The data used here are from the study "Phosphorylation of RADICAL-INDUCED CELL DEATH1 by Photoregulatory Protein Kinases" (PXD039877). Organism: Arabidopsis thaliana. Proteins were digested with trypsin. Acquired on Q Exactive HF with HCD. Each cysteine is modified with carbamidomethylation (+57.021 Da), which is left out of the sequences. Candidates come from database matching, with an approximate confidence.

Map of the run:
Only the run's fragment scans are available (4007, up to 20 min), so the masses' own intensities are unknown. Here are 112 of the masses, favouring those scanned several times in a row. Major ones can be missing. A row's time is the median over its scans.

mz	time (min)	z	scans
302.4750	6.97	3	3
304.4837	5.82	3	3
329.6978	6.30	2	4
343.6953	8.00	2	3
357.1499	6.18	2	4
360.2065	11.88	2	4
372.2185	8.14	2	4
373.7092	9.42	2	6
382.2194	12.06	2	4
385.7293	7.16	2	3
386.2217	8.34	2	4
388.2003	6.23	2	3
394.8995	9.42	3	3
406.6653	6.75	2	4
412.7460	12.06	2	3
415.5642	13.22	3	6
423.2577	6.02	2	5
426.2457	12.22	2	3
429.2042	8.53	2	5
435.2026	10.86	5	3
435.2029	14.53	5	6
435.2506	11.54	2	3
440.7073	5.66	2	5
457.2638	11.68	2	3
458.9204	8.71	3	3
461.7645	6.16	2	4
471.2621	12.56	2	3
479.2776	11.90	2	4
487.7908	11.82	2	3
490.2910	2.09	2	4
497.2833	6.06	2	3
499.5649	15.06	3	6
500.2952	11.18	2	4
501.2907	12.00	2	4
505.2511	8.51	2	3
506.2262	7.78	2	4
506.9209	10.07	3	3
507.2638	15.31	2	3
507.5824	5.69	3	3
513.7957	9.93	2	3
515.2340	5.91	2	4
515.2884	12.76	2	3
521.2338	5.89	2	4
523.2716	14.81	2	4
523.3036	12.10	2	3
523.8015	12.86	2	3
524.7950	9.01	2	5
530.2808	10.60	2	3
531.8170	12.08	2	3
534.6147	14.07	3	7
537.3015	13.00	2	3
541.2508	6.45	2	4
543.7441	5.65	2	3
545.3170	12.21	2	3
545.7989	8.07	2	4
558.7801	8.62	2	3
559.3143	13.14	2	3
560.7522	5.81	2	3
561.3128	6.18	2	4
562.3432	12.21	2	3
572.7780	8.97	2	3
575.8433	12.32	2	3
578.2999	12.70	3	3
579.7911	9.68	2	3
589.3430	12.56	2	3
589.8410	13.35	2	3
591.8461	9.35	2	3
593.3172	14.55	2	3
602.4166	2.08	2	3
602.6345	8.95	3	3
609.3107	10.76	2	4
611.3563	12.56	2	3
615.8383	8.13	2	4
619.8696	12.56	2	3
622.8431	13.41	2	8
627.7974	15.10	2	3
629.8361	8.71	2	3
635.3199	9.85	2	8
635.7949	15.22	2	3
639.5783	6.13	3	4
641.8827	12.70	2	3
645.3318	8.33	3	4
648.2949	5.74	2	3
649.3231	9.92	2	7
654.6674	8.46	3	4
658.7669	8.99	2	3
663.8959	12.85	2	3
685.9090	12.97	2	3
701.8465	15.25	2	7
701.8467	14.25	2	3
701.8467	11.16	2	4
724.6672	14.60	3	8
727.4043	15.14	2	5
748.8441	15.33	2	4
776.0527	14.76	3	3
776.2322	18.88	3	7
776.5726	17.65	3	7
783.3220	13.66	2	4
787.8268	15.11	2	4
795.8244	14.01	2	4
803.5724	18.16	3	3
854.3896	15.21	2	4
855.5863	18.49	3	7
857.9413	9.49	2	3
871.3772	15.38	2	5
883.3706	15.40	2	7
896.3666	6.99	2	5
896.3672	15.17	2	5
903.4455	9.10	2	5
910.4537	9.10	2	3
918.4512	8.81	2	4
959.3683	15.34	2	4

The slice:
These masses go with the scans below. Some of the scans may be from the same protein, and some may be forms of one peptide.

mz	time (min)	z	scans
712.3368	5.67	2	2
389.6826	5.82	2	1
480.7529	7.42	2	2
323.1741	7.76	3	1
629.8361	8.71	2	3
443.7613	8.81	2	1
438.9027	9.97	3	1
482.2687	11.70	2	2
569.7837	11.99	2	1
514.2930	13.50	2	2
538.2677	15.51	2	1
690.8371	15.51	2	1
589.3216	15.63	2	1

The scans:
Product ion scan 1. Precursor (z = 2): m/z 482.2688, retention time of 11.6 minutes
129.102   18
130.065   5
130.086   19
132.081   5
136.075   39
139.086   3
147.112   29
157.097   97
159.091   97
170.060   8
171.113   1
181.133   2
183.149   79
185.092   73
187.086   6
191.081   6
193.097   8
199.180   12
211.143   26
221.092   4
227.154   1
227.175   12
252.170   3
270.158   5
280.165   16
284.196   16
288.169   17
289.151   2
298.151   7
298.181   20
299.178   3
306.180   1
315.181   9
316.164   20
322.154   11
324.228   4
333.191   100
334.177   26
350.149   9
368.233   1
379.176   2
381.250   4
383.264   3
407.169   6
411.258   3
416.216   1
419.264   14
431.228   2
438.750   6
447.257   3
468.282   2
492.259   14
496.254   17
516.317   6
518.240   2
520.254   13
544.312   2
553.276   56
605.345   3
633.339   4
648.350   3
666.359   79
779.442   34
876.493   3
Rank 1: SPILGYWK
P(correct): 99%
Other candidates: none
From: Glutathione S-transferase class-mu 26 kDa isozyme (P08515, Schistosoma japonicum)
Peak labels: 129.102 = y1-H2O, 130.086 = y1-NH3, 136.075 = immonium Y, 147.112 = y1, 157.097 = a2, 159.091 = immonium W, 171.113 = internal-LG, 183.149 = internal-PI-CO, 185.092 = b2, 193.097 = internal-GY-CO, 199.180 = internal-IL-CO, 211.143 = internal-PI, 221.092 = internal-GY, 227.175 = internal-IL, 280.165 = b3-H2O, 284.196 = internal-ILG, 315.181 = y2-H2O, 316.164 = y2-NH3, 322.154 = internal-YW-CO, 324.228 = internal-PIL, 333.191 = y2, 334.177 = internal-LGY, 350.149 = internal-YW, 381.250 = internal-PILG, 383.264 = a4, 407.169 = internal-GYW, 411.258 = b4, 438.750 = y7++, 447.257 = internal-ILGY, 468.282 = b5, 496.254 = y3, 520.254 = internal-LGYW, 544.312 = internal-PILGY, 553.276 = y4, 666.359 = y5, 779.442 = y6, 876.493 = y7

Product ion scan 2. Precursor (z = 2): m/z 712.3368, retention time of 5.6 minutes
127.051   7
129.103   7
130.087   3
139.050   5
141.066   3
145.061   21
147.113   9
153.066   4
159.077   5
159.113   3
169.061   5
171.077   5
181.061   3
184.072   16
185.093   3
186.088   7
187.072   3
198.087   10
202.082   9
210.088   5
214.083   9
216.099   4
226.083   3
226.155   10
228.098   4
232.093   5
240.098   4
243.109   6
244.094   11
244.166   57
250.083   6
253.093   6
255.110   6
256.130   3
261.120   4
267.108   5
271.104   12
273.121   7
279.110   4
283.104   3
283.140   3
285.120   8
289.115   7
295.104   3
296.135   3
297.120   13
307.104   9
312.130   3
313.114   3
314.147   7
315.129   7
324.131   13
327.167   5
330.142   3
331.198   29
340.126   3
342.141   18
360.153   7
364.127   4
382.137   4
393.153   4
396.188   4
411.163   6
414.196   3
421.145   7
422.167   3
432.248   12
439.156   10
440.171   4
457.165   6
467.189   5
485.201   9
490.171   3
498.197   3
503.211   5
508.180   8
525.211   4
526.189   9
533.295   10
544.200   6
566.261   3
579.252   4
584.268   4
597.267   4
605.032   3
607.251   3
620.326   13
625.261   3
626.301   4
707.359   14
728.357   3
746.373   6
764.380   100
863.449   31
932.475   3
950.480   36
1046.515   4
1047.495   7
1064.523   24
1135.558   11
Rank 1: GSGSANSVGSSTTSPK
P(correct): 75%
Other candidates: other (25%)
Peak labels: 127.051 = b2-H2O, 129.103 = y1-H2O, 130.087 = y1-NH3, 141.066 = internal-SA-H2O, 145.061 = b2, 147.113 = y1, 159.077 = internal-SA, 184.072 = b3-H2O, 185.093 = internal-SP, 186.088 = internal-AN, 198.087 = internal-GSA-H2O, 202.082 = b3, 214.083 = internal-SGS-H2O, 216.099 = internal-GSA, 226.155 = y2-H2O, 232.093 = internal-SGS, 244.166 = y2, 255.110 = internal-SAN-H2O, 261.120 = a4, 271.104 = b4-H2O, 273.121 = internal-SAN, 289.115 = b4, 330.142 = internal-GSAN, 331.198 = y3, 342.141 = b5-H2O, 360.153 = b5, 432.248 = y4, 457.165 = b6-NH3, 533.295 = y5, 544.200 = b7-NH3, 620.326 = y6, 707.359 = y7, 746.373 = y8-H2O, 764.380 = y8, 863.449 = y9, 932.475 = y10-H2O, 950.480 = y10, 1046.515 = y11-H2O, 1047.495 = y11-NH3, 1064.523 = y11, 1135.558 = y12

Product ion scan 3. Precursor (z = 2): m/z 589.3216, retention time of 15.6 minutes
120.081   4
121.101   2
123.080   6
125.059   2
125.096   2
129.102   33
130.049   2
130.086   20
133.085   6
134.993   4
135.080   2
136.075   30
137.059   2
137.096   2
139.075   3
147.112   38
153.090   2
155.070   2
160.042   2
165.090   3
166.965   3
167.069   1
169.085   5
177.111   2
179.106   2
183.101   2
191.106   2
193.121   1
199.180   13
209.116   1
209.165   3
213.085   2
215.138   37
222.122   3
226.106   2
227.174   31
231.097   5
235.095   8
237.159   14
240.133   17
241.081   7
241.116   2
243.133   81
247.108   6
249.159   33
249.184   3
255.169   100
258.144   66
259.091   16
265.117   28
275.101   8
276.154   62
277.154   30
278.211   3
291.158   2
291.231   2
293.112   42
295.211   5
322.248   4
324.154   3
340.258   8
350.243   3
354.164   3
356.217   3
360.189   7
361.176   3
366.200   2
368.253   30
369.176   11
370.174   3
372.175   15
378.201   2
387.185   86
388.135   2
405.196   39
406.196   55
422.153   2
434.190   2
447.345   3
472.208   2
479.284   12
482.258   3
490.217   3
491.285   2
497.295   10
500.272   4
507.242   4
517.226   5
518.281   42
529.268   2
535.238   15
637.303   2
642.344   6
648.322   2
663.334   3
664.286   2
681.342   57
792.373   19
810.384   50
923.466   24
Rank 1: (+27.99)-LLLEYLEEK
P(correct): 85%
Other candidates: other (15%)
From: Glutathione S-transferase class-mu 26 kDa isozyme (P08515, Schistosoma japonicum)
Peak labels: 129.102 = y1-H2O, 130.086 = y1-NH3, 136.075 = immonium Y, 147.112 = y1, 215.138 = internal-LE-CO, 227.174 = a2, 231.097 = internal-EE-CO, 237.159 = b2-H2O, 241.081 = internal-EE-H2O, 243.133 = internal-LE, 249.159 = internal-YL-CO, 255.169 = b2, 258.144 = y2-H2O, 259.091 = internal-EE, 265.117 = internal-EY-CO, 275.101 = internal-EY-H2O, 276.154 = y2, 277.154 = internal-YL, 293.112 = internal-EY, 340.258 = a3, 350.243 = b3-H2O, 354.164 = internal-LEE-H2O, 356.217 = internal-LLE, 368.253 = b3, 372.175 = internal-LEE, 387.185 = y3-H2O, 405.196 = y3, 406.196 = internal-LEY, 479.284 = b4-H2O, 497.295 = b4, 500.272 = y4-H2O, 518.281 = y4, 535.238 = internal-EYLE, 642.344 = b5-H2O, 663.334 = y5-H2O, 681.342 = y5, 792.373 = y6-H2O, 810.384 = y6, 923.466 = y7

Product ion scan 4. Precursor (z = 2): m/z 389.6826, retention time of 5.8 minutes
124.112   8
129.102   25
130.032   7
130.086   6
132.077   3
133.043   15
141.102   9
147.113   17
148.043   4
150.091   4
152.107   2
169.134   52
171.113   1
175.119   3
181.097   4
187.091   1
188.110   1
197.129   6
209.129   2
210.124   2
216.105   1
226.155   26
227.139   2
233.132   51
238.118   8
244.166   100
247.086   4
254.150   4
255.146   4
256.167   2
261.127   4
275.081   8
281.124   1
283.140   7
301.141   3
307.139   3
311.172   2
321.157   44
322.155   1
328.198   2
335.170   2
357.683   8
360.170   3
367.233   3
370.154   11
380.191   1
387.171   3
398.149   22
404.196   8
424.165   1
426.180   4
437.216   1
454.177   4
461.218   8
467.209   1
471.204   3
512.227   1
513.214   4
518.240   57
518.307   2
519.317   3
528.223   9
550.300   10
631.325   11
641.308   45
Rank 1: M(+15.99)LGGCPK
P(correct): 99%
Other candidates: none
From: Glutathione S-transferase class-mu 26 kDa isozyme (P08515, Schistosoma japonicum)
Peak labels: 129.102 = y1-H2O, 130.086 = y1-NH3, 133.043 = immonium C(cam), 147.113 = y1, 197.129 = b2-CH4SO, 226.155 = y2-H2O, 227.139 = y2-NH3, 233.132 = a2, 244.166 = y2, 254.150 = b3-CH4SO, 261.127 = b2, 275.081 = internal-GGC, 311.172 = b4-CH4SO, 357.683 = parent-CH4SO++, 387.171 = y3-NH3, 404.196 = y3, 461.218 = y4, 471.204 = b5-CH4SO, 518.240 = y5, 631.325 = y6

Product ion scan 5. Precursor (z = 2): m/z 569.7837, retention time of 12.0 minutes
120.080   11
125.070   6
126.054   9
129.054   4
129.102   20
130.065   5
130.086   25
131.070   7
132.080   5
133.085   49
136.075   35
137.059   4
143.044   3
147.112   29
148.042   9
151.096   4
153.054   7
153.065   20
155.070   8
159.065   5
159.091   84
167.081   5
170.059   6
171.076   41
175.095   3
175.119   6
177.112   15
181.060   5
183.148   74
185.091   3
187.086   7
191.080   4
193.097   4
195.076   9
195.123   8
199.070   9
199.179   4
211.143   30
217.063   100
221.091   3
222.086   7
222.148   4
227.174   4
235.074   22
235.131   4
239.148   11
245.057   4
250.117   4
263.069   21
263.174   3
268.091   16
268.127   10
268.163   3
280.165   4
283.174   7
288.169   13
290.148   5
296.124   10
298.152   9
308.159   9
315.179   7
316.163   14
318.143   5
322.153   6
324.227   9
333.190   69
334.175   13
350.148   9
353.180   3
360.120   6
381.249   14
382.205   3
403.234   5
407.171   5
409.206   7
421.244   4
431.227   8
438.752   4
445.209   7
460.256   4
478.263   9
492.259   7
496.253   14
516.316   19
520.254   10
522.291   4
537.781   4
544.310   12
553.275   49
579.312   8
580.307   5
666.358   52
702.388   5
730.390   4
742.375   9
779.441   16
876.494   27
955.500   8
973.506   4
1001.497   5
Compared with scan 1, the neutral mass is about 175.03 Da heavier. Recurring here: scan 1's y1, y2, y3, y4, y5, y6, y7 and y7++. Moved by the same mass: scan 1's b2 to 360.120 (b3 here).
Rank 1: M(+15.99)S(+27.99)PILGYWK
P(correct): 70%
Other candidates: (+27.99)-M(+15.99)SPILGYWK (20%)
From: Glutathione S-transferase class-mu 26 kDa isozyme (P08515, Schistosoma japonicum)
Peak labels under the best match: 129.102 = y1-H2O, 130.086 = y1-NH3, 136.075 = immonium Y, 147.112 = y1, 159.091 = immonium W, 199.070 = b2-CH4SO, 235.074 = a2, 245.057 = b2-H2O, 263.069 = b2, 296.124 = b3-CH4SO, 315.179 = y2-H2O, 316.163 = y2-NH3, 324.227 = internal-PIL, 333.190 = y2, 334.175 = internal-LGY, 360.120 = b3, 381.249 = internal-PILG, 407.171 = internal-GYW, 409.206 = b4-CH4SO, 438.752 = y7++, 496.253 = y3, 520.254 = internal-LGYW, 522.291 = b5-CH4SO, 537.781 = parent-CH4SO++, 544.310 = internal-PILGY, 553.275 = y4, 579.312 = b6-CH4SO, 666.358 = y5, 730.390 = internal-PILGYW, 742.375 = b7-CH4SO, 779.441 = y6, 876.494 = y7, 973.506 = y8-H2O

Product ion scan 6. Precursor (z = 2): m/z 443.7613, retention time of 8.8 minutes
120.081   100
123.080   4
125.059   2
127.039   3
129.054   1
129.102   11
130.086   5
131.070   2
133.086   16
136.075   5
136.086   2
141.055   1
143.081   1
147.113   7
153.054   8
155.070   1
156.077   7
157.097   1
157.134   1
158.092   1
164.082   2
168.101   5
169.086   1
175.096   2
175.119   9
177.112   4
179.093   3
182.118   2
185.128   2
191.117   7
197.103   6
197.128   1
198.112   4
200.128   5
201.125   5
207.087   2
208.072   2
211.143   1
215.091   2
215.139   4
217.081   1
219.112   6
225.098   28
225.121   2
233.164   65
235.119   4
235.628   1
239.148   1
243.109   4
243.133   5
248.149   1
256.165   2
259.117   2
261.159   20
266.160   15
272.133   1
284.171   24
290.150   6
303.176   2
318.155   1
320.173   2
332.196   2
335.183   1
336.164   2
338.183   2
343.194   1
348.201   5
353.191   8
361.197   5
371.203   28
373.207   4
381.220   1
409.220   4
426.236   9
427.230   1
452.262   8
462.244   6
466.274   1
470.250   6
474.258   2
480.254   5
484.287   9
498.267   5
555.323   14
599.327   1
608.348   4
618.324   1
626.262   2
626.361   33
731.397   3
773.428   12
Rank 1: LFAAISHK
P(correct): 99%
Other candidates: none
From: Inactive poly [ADP-ribose] polymerase RCD1 (RCD1, Q8RY59)
Peak labels: 120.081 = immonium F, 129.102 = y1-H2O, 130.086 = y1-NH3, 143.081 = internal-AA, 147.113 = y1, 157.134 = internal-AI-CO, 185.128 = internal-AI, 191.117 = internal-FA-CO, 197.103 = internal-SH-CO, 201.125 = internal-IS, 207.087 = internal-SH-H2O, 219.112 = internal-FA, 225.098 = internal-SH, 233.164 = a2, 256.165 = internal-AAI, 261.159 = b2, 266.160 = y2-H2O, 284.171 = y2, 290.150 = internal-FAA, 320.173 = internal-ISH-H2O, 332.196 = b3, 338.183 = internal-ISH, 343.194 = internal-AAIS, 353.191 = y3-H2O, 371.203 = y3, 409.220 = internal-AISH, 466.274 = y4-H2O, 484.287 = y4, 555.323 = y5, 608.348 = y6-H2O, 626.361 = y6, 773.428 = y7

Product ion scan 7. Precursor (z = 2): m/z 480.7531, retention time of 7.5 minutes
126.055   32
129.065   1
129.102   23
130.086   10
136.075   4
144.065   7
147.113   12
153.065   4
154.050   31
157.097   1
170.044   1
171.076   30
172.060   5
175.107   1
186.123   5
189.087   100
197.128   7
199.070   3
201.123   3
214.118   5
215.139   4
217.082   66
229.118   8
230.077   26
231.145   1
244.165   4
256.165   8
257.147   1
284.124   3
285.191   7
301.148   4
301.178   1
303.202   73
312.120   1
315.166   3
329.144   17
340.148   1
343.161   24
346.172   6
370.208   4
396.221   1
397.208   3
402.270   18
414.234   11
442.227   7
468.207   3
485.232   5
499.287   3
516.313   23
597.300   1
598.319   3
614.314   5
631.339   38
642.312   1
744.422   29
Rank 1: SEIDNVK(+27.99)K
P(correct): 90%
Other candidates: none
From: Keratin, type II cytoskeletal 1 (KRT1, P04264, Homo sapiens) (or a close relative), a common contaminant
Peak labels: 129.102 = y1-H2O, 130.086 = y1-NH3, 147.113 = y1, 186.123 = internal-NV-CO, 189.087 = a2, 199.070 = b2-H2O, 201.123 = internal-ID-CO, 214.118 = internal-NV, 217.082 = b2, 229.118 = internal-ID, 230.077 = internal-DN, 256.165 = internal-VK(+27.99), 285.191 = y2-H2O, 303.202 = y2, 329.144 = internal-DNV, 343.161 = internal-IDN, 370.208 = internal-NVK(+27.99), 402.270 = y3, 442.227 = internal-IDNV, 485.232 = internal-DNVK(+27.99), 499.287 = y4-NH3, 516.313 = y4, 614.314 = y5-NH3, 631.339 = y5, 744.422 = y6

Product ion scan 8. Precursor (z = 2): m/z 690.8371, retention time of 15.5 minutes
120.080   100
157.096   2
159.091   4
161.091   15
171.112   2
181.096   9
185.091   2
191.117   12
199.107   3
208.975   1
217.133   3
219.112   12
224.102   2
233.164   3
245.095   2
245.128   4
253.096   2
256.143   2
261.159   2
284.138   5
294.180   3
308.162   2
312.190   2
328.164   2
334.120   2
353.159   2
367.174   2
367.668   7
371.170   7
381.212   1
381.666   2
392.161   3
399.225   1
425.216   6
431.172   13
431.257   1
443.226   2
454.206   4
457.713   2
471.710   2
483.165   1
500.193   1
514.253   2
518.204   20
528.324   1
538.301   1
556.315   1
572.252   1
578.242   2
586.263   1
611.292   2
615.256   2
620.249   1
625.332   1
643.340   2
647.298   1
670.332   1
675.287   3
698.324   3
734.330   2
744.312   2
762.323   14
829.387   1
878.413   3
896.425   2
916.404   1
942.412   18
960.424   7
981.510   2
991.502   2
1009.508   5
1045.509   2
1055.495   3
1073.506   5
Rank 1: SPWM(+15.99)PFPTLFAA
P(correct): 99%
Other candidates: none
From: Inactive poly [ADP-ribose] polymerase RCD1 (RCD1, Q8RY59)
Peak labels: 120.080 = immonium F, 157.096 = a2, 159.091 = immonium W, 161.091 = y2, 171.112 = internal-PT-CO, 181.096 = internal-PT-H2O, 185.091 = b2, 191.117 = internal-FA-CO, 199.107 = internal-PT, 217.133 = internal-PF-CO, 219.112 = internal-FA, 233.164 = internal-LF-CO, 245.095 = internal-M(+15.99)P, 245.128 = internal-PF, 256.143 = internal-PW-CO, 261.159 = internal-LF, 284.138 = internal-PW, 294.180 = internal-PTL-H2O, 308.162 = y3, 312.190 = internal-PTL, 334.120 = internal-WM(+15.99), 353.159 = b3-H2O, 371.170 = b3, 392.161 = internal-M(+15.99)PF, 431.172 = internal-PWM(+15.99), 443.226 = internal-PFPT, 454.206 = b4-CH4SO, 500.193 = b4-H2O, 518.204 = b4, 578.242 = internal-WM(+15.99)PF, 615.256 = b5, 698.324 = b6-CH4SO, 734.330 = a6, 744.312 = b6-H2O, 762.323 = b6, 896.425 = b8-CH4SO, 942.412 = b8-H2O, 960.424 = b8, 1009.508 = b9-CH4SO, 1045.509 = a9, 1055.495 = b9-H2O, 1073.506 = b9

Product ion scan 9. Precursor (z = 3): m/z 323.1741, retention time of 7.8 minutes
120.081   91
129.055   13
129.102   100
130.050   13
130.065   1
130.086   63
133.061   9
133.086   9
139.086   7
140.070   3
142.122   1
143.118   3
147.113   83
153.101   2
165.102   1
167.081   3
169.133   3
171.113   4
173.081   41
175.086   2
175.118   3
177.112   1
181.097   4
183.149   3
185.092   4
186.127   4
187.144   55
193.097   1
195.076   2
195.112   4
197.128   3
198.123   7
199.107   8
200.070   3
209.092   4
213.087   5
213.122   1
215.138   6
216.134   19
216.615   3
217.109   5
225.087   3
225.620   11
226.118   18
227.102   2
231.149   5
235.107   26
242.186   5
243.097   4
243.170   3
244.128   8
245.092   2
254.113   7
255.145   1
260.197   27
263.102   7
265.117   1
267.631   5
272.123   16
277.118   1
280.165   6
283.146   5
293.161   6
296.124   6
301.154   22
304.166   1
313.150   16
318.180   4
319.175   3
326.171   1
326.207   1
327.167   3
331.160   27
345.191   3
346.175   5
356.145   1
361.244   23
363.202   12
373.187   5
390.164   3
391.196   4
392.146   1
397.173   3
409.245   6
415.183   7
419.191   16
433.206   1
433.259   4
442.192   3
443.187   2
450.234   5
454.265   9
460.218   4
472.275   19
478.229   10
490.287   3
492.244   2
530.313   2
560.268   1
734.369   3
Rank 1: SKDFETLK
P(correct): 99%
Other candidates: none
From: Glutathione S-transferase class-mu 26 kDa isozyme (P08515, Schistosoma japonicum)
Peak labels: 120.081 = immonium F, 129.102 = y1-H2O, 130.086 = y1-NH3, 147.113 = y1, 187.144 = internal-TL-CO, 197.128 = internal-TL-H2O, 198.123 = b2-H2O, 199.107 = b2-NH3, 213.122 = y5+++, 215.138 = internal-TL, 216.134 = b2, 235.107 = internal-DF-CO, 242.186 = y2-H2O, 243.170 = y2-NH3, 244.128 = internal-KD, 260.197 = y2, 263.102 = internal-DF, 277.118 = internal-FE, 313.150 = b3-H2O, 331.160 = b3, 361.244 = y3, 391.196 = internal-KDF, 392.146 = internal-DFE, 450.234 = a4, 460.218 = b4-H2O, 472.275 = y4-H2O, 478.229 = b4, 490.287 = y4, 734.369 = y6-H2O

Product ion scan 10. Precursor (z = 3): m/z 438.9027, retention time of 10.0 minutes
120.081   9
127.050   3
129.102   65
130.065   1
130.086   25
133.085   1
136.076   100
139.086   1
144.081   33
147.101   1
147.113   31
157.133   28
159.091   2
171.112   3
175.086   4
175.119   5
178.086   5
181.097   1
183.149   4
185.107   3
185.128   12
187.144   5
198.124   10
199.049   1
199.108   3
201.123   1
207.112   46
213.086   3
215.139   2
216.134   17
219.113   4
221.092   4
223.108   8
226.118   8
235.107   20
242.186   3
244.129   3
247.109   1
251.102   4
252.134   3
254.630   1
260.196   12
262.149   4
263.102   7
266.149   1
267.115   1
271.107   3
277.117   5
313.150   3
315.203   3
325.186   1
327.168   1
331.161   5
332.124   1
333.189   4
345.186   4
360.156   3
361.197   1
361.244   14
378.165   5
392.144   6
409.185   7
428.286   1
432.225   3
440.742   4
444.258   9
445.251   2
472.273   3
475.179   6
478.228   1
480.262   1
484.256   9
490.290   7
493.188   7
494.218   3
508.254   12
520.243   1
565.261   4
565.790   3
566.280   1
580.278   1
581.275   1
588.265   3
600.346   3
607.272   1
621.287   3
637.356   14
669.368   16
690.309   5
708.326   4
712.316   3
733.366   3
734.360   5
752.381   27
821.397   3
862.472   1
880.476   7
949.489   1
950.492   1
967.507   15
Compared with scan 9, the neutral mass is about 347.19 Da heavier. The peaks in common include that scan's y1, y2, y3 and y4.
Rank 1: IAYSKDFETLK
P(correct): 99%
Other candidates: none
From: Glutathione S-transferase class-mu 26 kDa isozyme (P08515, Schistosoma japonicum)
Peak labels: 120.081 = immonium F, 129.102 = y1-H2O, 130.086 = y1-NH3, 136.076 = immonium Y, 147.113 = y1, 157.133 = a2, 185.128 = b2, 187.144 = internal-TL-CO, 198.124 = internal-SK-H2O, 207.112 = internal-AY-CO, 215.139 = internal-TL, 216.134 = internal-SK, 223.108 = internal-YS-CO, 235.107 = internal-AY, 242.186 = y2-H2O, 244.129 = internal-KD, 251.102 = internal-YS, 260.196 = y2, 263.102 = internal-DF, 277.117 = internal-FE, 331.161 = b6-NH3++, 360.156 = internal-FET-H2O, 361.244 = y3, 378.165 = internal-FET, 392.144 = internal-DFE, 432.225 = y7-NH3++, 440.742 = y7++, 472.273 = y4-H2O, 478.228 = internal-SKDF, 484.256 = y8++, 490.290 = y4, 520.243 = internal-KDFE, 565.790 = y9++, 637.356 = y5, 752.381 = y6, 862.472 = y7-H2O, 880.476 = y7, 949.489 = y8-H2O, 950.492 = y8-H2O M+1, 967.507 = y8

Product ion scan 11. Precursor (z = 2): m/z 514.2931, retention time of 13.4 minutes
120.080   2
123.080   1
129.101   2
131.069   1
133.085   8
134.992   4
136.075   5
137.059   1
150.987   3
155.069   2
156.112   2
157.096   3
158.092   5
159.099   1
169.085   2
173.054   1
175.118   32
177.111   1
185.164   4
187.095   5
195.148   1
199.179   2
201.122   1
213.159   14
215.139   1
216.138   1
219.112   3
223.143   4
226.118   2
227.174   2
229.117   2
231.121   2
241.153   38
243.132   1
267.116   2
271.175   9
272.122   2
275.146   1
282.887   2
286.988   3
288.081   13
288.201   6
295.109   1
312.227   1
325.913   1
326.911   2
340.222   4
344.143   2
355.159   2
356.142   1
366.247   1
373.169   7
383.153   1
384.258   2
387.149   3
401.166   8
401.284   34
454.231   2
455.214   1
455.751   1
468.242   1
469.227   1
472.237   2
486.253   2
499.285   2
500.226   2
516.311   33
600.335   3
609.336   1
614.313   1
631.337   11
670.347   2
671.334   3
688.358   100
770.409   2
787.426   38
Rank 1: (+27.99)-VIVGDDLLR
P(correct): 85%
Other candidates: other (15%)
From: Inactive poly [ADP-ribose] polymerase RCD1 (RCD1, Q8RY59)
Peak labels: 129.101 = internal-VG-CO, 157.096 = internal-VG, 158.092 = y1-NH3, 173.054 = internal-GD, 175.118 = y1, 199.179 = internal-LL-CO, 201.122 = internal-DL-CO, 213.159 = a2, 223.143 = b2-H2O, 227.174 = internal-LL, 229.117 = internal-DL, 241.153 = b2, 271.175 = y2-NH3, 272.122 = internal-VGD, 288.081 = internal-GDD, 288.201 = y2, 312.227 = a3, 340.222 = b3, 344.143 = internal-DDL, 384.258 = y3-NH3, 387.149 = internal-VGDD, 401.166 = internal-GDDL, 401.284 = y3, 499.285 = y4-NH3, 516.311 = y4, 614.313 = y5-NH3, 631.337 = y5, 670.347 = y6-H2O, 671.334 = y6-NH3, 688.358 = y6, 787.426 = y7

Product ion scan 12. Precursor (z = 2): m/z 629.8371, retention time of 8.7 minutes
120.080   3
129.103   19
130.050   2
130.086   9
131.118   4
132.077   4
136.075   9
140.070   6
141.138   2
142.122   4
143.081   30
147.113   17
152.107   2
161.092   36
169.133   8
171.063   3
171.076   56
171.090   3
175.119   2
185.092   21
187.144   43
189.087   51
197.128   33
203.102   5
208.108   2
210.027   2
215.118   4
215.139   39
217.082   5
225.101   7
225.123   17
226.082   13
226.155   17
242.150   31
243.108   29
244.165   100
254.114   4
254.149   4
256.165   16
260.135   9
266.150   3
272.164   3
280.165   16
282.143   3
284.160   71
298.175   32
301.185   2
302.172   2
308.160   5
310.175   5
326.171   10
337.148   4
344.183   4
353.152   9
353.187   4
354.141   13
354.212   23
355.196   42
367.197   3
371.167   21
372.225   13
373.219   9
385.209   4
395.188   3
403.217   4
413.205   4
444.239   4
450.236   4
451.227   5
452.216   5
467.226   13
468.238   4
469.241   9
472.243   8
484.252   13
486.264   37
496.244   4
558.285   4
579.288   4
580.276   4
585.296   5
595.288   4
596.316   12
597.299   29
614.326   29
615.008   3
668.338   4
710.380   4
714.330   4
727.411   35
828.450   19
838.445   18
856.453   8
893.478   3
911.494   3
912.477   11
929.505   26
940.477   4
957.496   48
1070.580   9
Rank 1: STITT(+27.99)LQNQPK
P(correct): 85%
Other candidates: other (15%)
From: Inactive poly [ADP-ribose] polymerase RCD1 (RCD1, Q8RY59)
Peak labels: 129.103 = y1-H2O, 130.086 = y1-NH3, 147.113 = y1, 161.092 = a2, 171.076 = b2-H2O, 187.144 = internal-TI-CO, 189.087 = b2, 197.128 = internal-TI-H2O, 215.139 = internal-TI, 226.155 = y2-H2O, 242.150 = internal-LQ, 243.108 = internal-QN, 244.165 = y2, 284.160 = b3-H2O, 302.172 = b3, 326.171 = internal-ITT(+27.99)-H2O, 344.183 = internal-ITT(+27.99), 354.212 = y3-H2O, 355.196 = y3-NH3, 371.167 = internal-QNQ, 372.225 = y3, 385.209 = b4-H2O, 403.217 = b4, 469.241 = y4-NH3, 472.243 = internal-TT(+27.99)LQ, 484.252 = internal-LQNQ, 486.264 = y4, 597.299 = y5-NH3, 614.326 = y5, 710.380 = y6-NH3, 727.411 = y6, 838.445 = y7-H2O, 856.453 = y7, 940.477 = y8-NH3, 957.496 = y8, 1070.580 = y9

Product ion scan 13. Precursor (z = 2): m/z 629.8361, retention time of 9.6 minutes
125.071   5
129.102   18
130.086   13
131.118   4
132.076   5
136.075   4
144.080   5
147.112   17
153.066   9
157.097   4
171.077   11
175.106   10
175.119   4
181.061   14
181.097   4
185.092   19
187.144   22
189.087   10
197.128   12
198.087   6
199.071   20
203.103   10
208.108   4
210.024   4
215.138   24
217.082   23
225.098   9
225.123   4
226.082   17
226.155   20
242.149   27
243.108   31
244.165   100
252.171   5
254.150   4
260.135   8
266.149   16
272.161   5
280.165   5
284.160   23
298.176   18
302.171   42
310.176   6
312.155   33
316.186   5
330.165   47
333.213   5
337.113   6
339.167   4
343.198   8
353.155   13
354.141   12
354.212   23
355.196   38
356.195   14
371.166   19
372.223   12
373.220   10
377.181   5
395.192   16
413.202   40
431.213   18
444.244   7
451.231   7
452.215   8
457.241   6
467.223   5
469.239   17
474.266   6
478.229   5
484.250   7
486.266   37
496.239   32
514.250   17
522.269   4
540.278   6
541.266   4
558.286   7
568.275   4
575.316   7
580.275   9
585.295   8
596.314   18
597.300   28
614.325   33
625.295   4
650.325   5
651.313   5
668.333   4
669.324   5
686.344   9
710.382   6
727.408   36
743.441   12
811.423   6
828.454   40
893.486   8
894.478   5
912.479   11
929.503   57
The same precursor as scan 12. A modification may sit on another residue here, which would move the fragments between the two sites. Recurring here: scan 12's y1, y2, y3, y4, y5 and y6.
Rank 1: (+27.99)-STITTLQNQPK
P(correct): 90%
Other candidates: none
From: Inactive poly [ADP-ribose] polymerase RCD1 (RCD1, Q8RY59)
Peak labels: 129.102 = y1-H2O, 130.086 = y1-NH3, 147.112 = y1, 175.106 = internal-TT-CO, 185.092 = internal-TT-H2O, 187.144 = internal-TI-CO, 189.087 = a2, 197.128 = internal-TI-H2O, 199.071 = b2-H2O, 203.103 = internal-TT, 215.138 = internal-TI, 217.082 = b2, 226.155 = y2-H2O, 242.149 = internal-LQ, 243.108 = internal-QN, 244.165 = y2, 298.176 = internal-TIT-H2O, 302.171 = a3, 312.155 = b3-H2O, 316.186 = internal-TIT, 330.165 = b3, 343.198 = internal-TLQ, 354.212 = y3-H2O, 355.196 = y3-NH3, 356.195 = internal-LQN, 371.166 = internal-QNQ, 372.223 = y3, 413.202 = b4-H2O, 431.213 = b4, 444.244 = internal-TTLQ, 457.241 = internal-TLQN, 469.239 = y4-NH3, 484.250 = internal-LQNQ, 486.266 = y4, 514.250 = b5-H2O, 597.300 = y5-NH3, 614.325 = y5, 710.382 = y6-NH3, 727.408 = y6, 811.423 = y7-NH3, 828.454 = y7, 912.479 = y8-NH3, 929.503 = y8

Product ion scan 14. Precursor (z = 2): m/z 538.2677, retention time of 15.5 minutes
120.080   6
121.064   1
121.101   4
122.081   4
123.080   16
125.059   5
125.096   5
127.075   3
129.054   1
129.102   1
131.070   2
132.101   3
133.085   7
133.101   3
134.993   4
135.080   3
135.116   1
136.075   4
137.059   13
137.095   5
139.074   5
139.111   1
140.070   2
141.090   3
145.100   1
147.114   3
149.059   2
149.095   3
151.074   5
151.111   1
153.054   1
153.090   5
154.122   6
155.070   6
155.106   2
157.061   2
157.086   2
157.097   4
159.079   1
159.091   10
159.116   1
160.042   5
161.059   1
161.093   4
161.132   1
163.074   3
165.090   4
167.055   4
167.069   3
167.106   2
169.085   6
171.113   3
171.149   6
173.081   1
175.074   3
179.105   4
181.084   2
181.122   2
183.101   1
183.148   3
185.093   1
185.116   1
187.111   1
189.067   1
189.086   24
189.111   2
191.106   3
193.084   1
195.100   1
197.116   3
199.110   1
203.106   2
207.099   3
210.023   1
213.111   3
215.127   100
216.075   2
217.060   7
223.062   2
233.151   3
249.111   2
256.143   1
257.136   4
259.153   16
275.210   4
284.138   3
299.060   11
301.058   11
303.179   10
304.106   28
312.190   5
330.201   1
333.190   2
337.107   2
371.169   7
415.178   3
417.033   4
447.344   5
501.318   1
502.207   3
Rank 1: SPWMPFPTL
P(correct): 60%
Other candidates: other (40%)
From: Inactive poly [ADP-ribose] polymerase RCD1 (RCD1, Q8RY59), if the peptide is right
Peak labels: 120.080 = immonium F, 132.101 = y1, 157.097 = a2, 159.091 = immonium W, 185.093 = b2, 233.151 = y2, 312.190 = y3-H2O, 330.201 = y3, 371.169 = b3, 502.207 = b4

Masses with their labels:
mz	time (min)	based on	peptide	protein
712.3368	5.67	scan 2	GSGSANSVGSSTTSPK (uncertain)	-
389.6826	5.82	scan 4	M(+15.99)LGGCPK	Glutathione S-transferase class-mu 26 kDa isozyme (P08515)
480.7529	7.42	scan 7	SEIDNVK(+27.99)K	KRT1 of Homo sapiens (or a close relative), a contaminant
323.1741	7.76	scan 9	SKDFETLK	Glutathione S-transferase class-mu 26 kDa isozyme (P08515)
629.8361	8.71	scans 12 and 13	(+27.99)-STITTLQNQPK	RCD1
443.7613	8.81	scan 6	LFAAISHK	RCD1
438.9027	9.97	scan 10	IAYSKDFETLK	Glutathione S-transferase class-mu 26 kDa isozyme (P08515)
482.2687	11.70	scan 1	SPILGYWK	Glutathione S-transferase class-mu 26 kDa isozyme (P08515)
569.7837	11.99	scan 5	M(+15.99)S(+27.99)PILGYWK (site uncertain)	Glutathione S-transferase class-mu 26 kDa isozyme (P08515)
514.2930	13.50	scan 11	(+27.99)-VIVGDDLLR	RCD1
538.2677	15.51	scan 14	SPWMPFPTL (uncertain)	RCD1, if the peptide is right
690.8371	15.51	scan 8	SPWM(+15.99)PFPTLFAA	RCD1
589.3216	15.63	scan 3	(+27.99)-LLLEYLEEK	Glutathione S-transferase class-mu 26 kDa isozyme (P08515)

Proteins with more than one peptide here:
- Scans 1, 3, 4, 5, 9 and 10: 6 peptides of Glutathione S-transferase class-mu 26 kDa isozyme (P08515, Schistosoma japonicum). These scans cover residues 1-9, 19-27, 81-87 and 109-119 of its 218 residues.
- Scans 6, 8, 11, 12 and 13: 4 peptides of Inactive poly [ADP-ribose] polymerase RCD1 (RCD1, Q8RY59). These scans cover residues 505-520 and 552-571 of its 589 residues. Scan 14 may belong here too.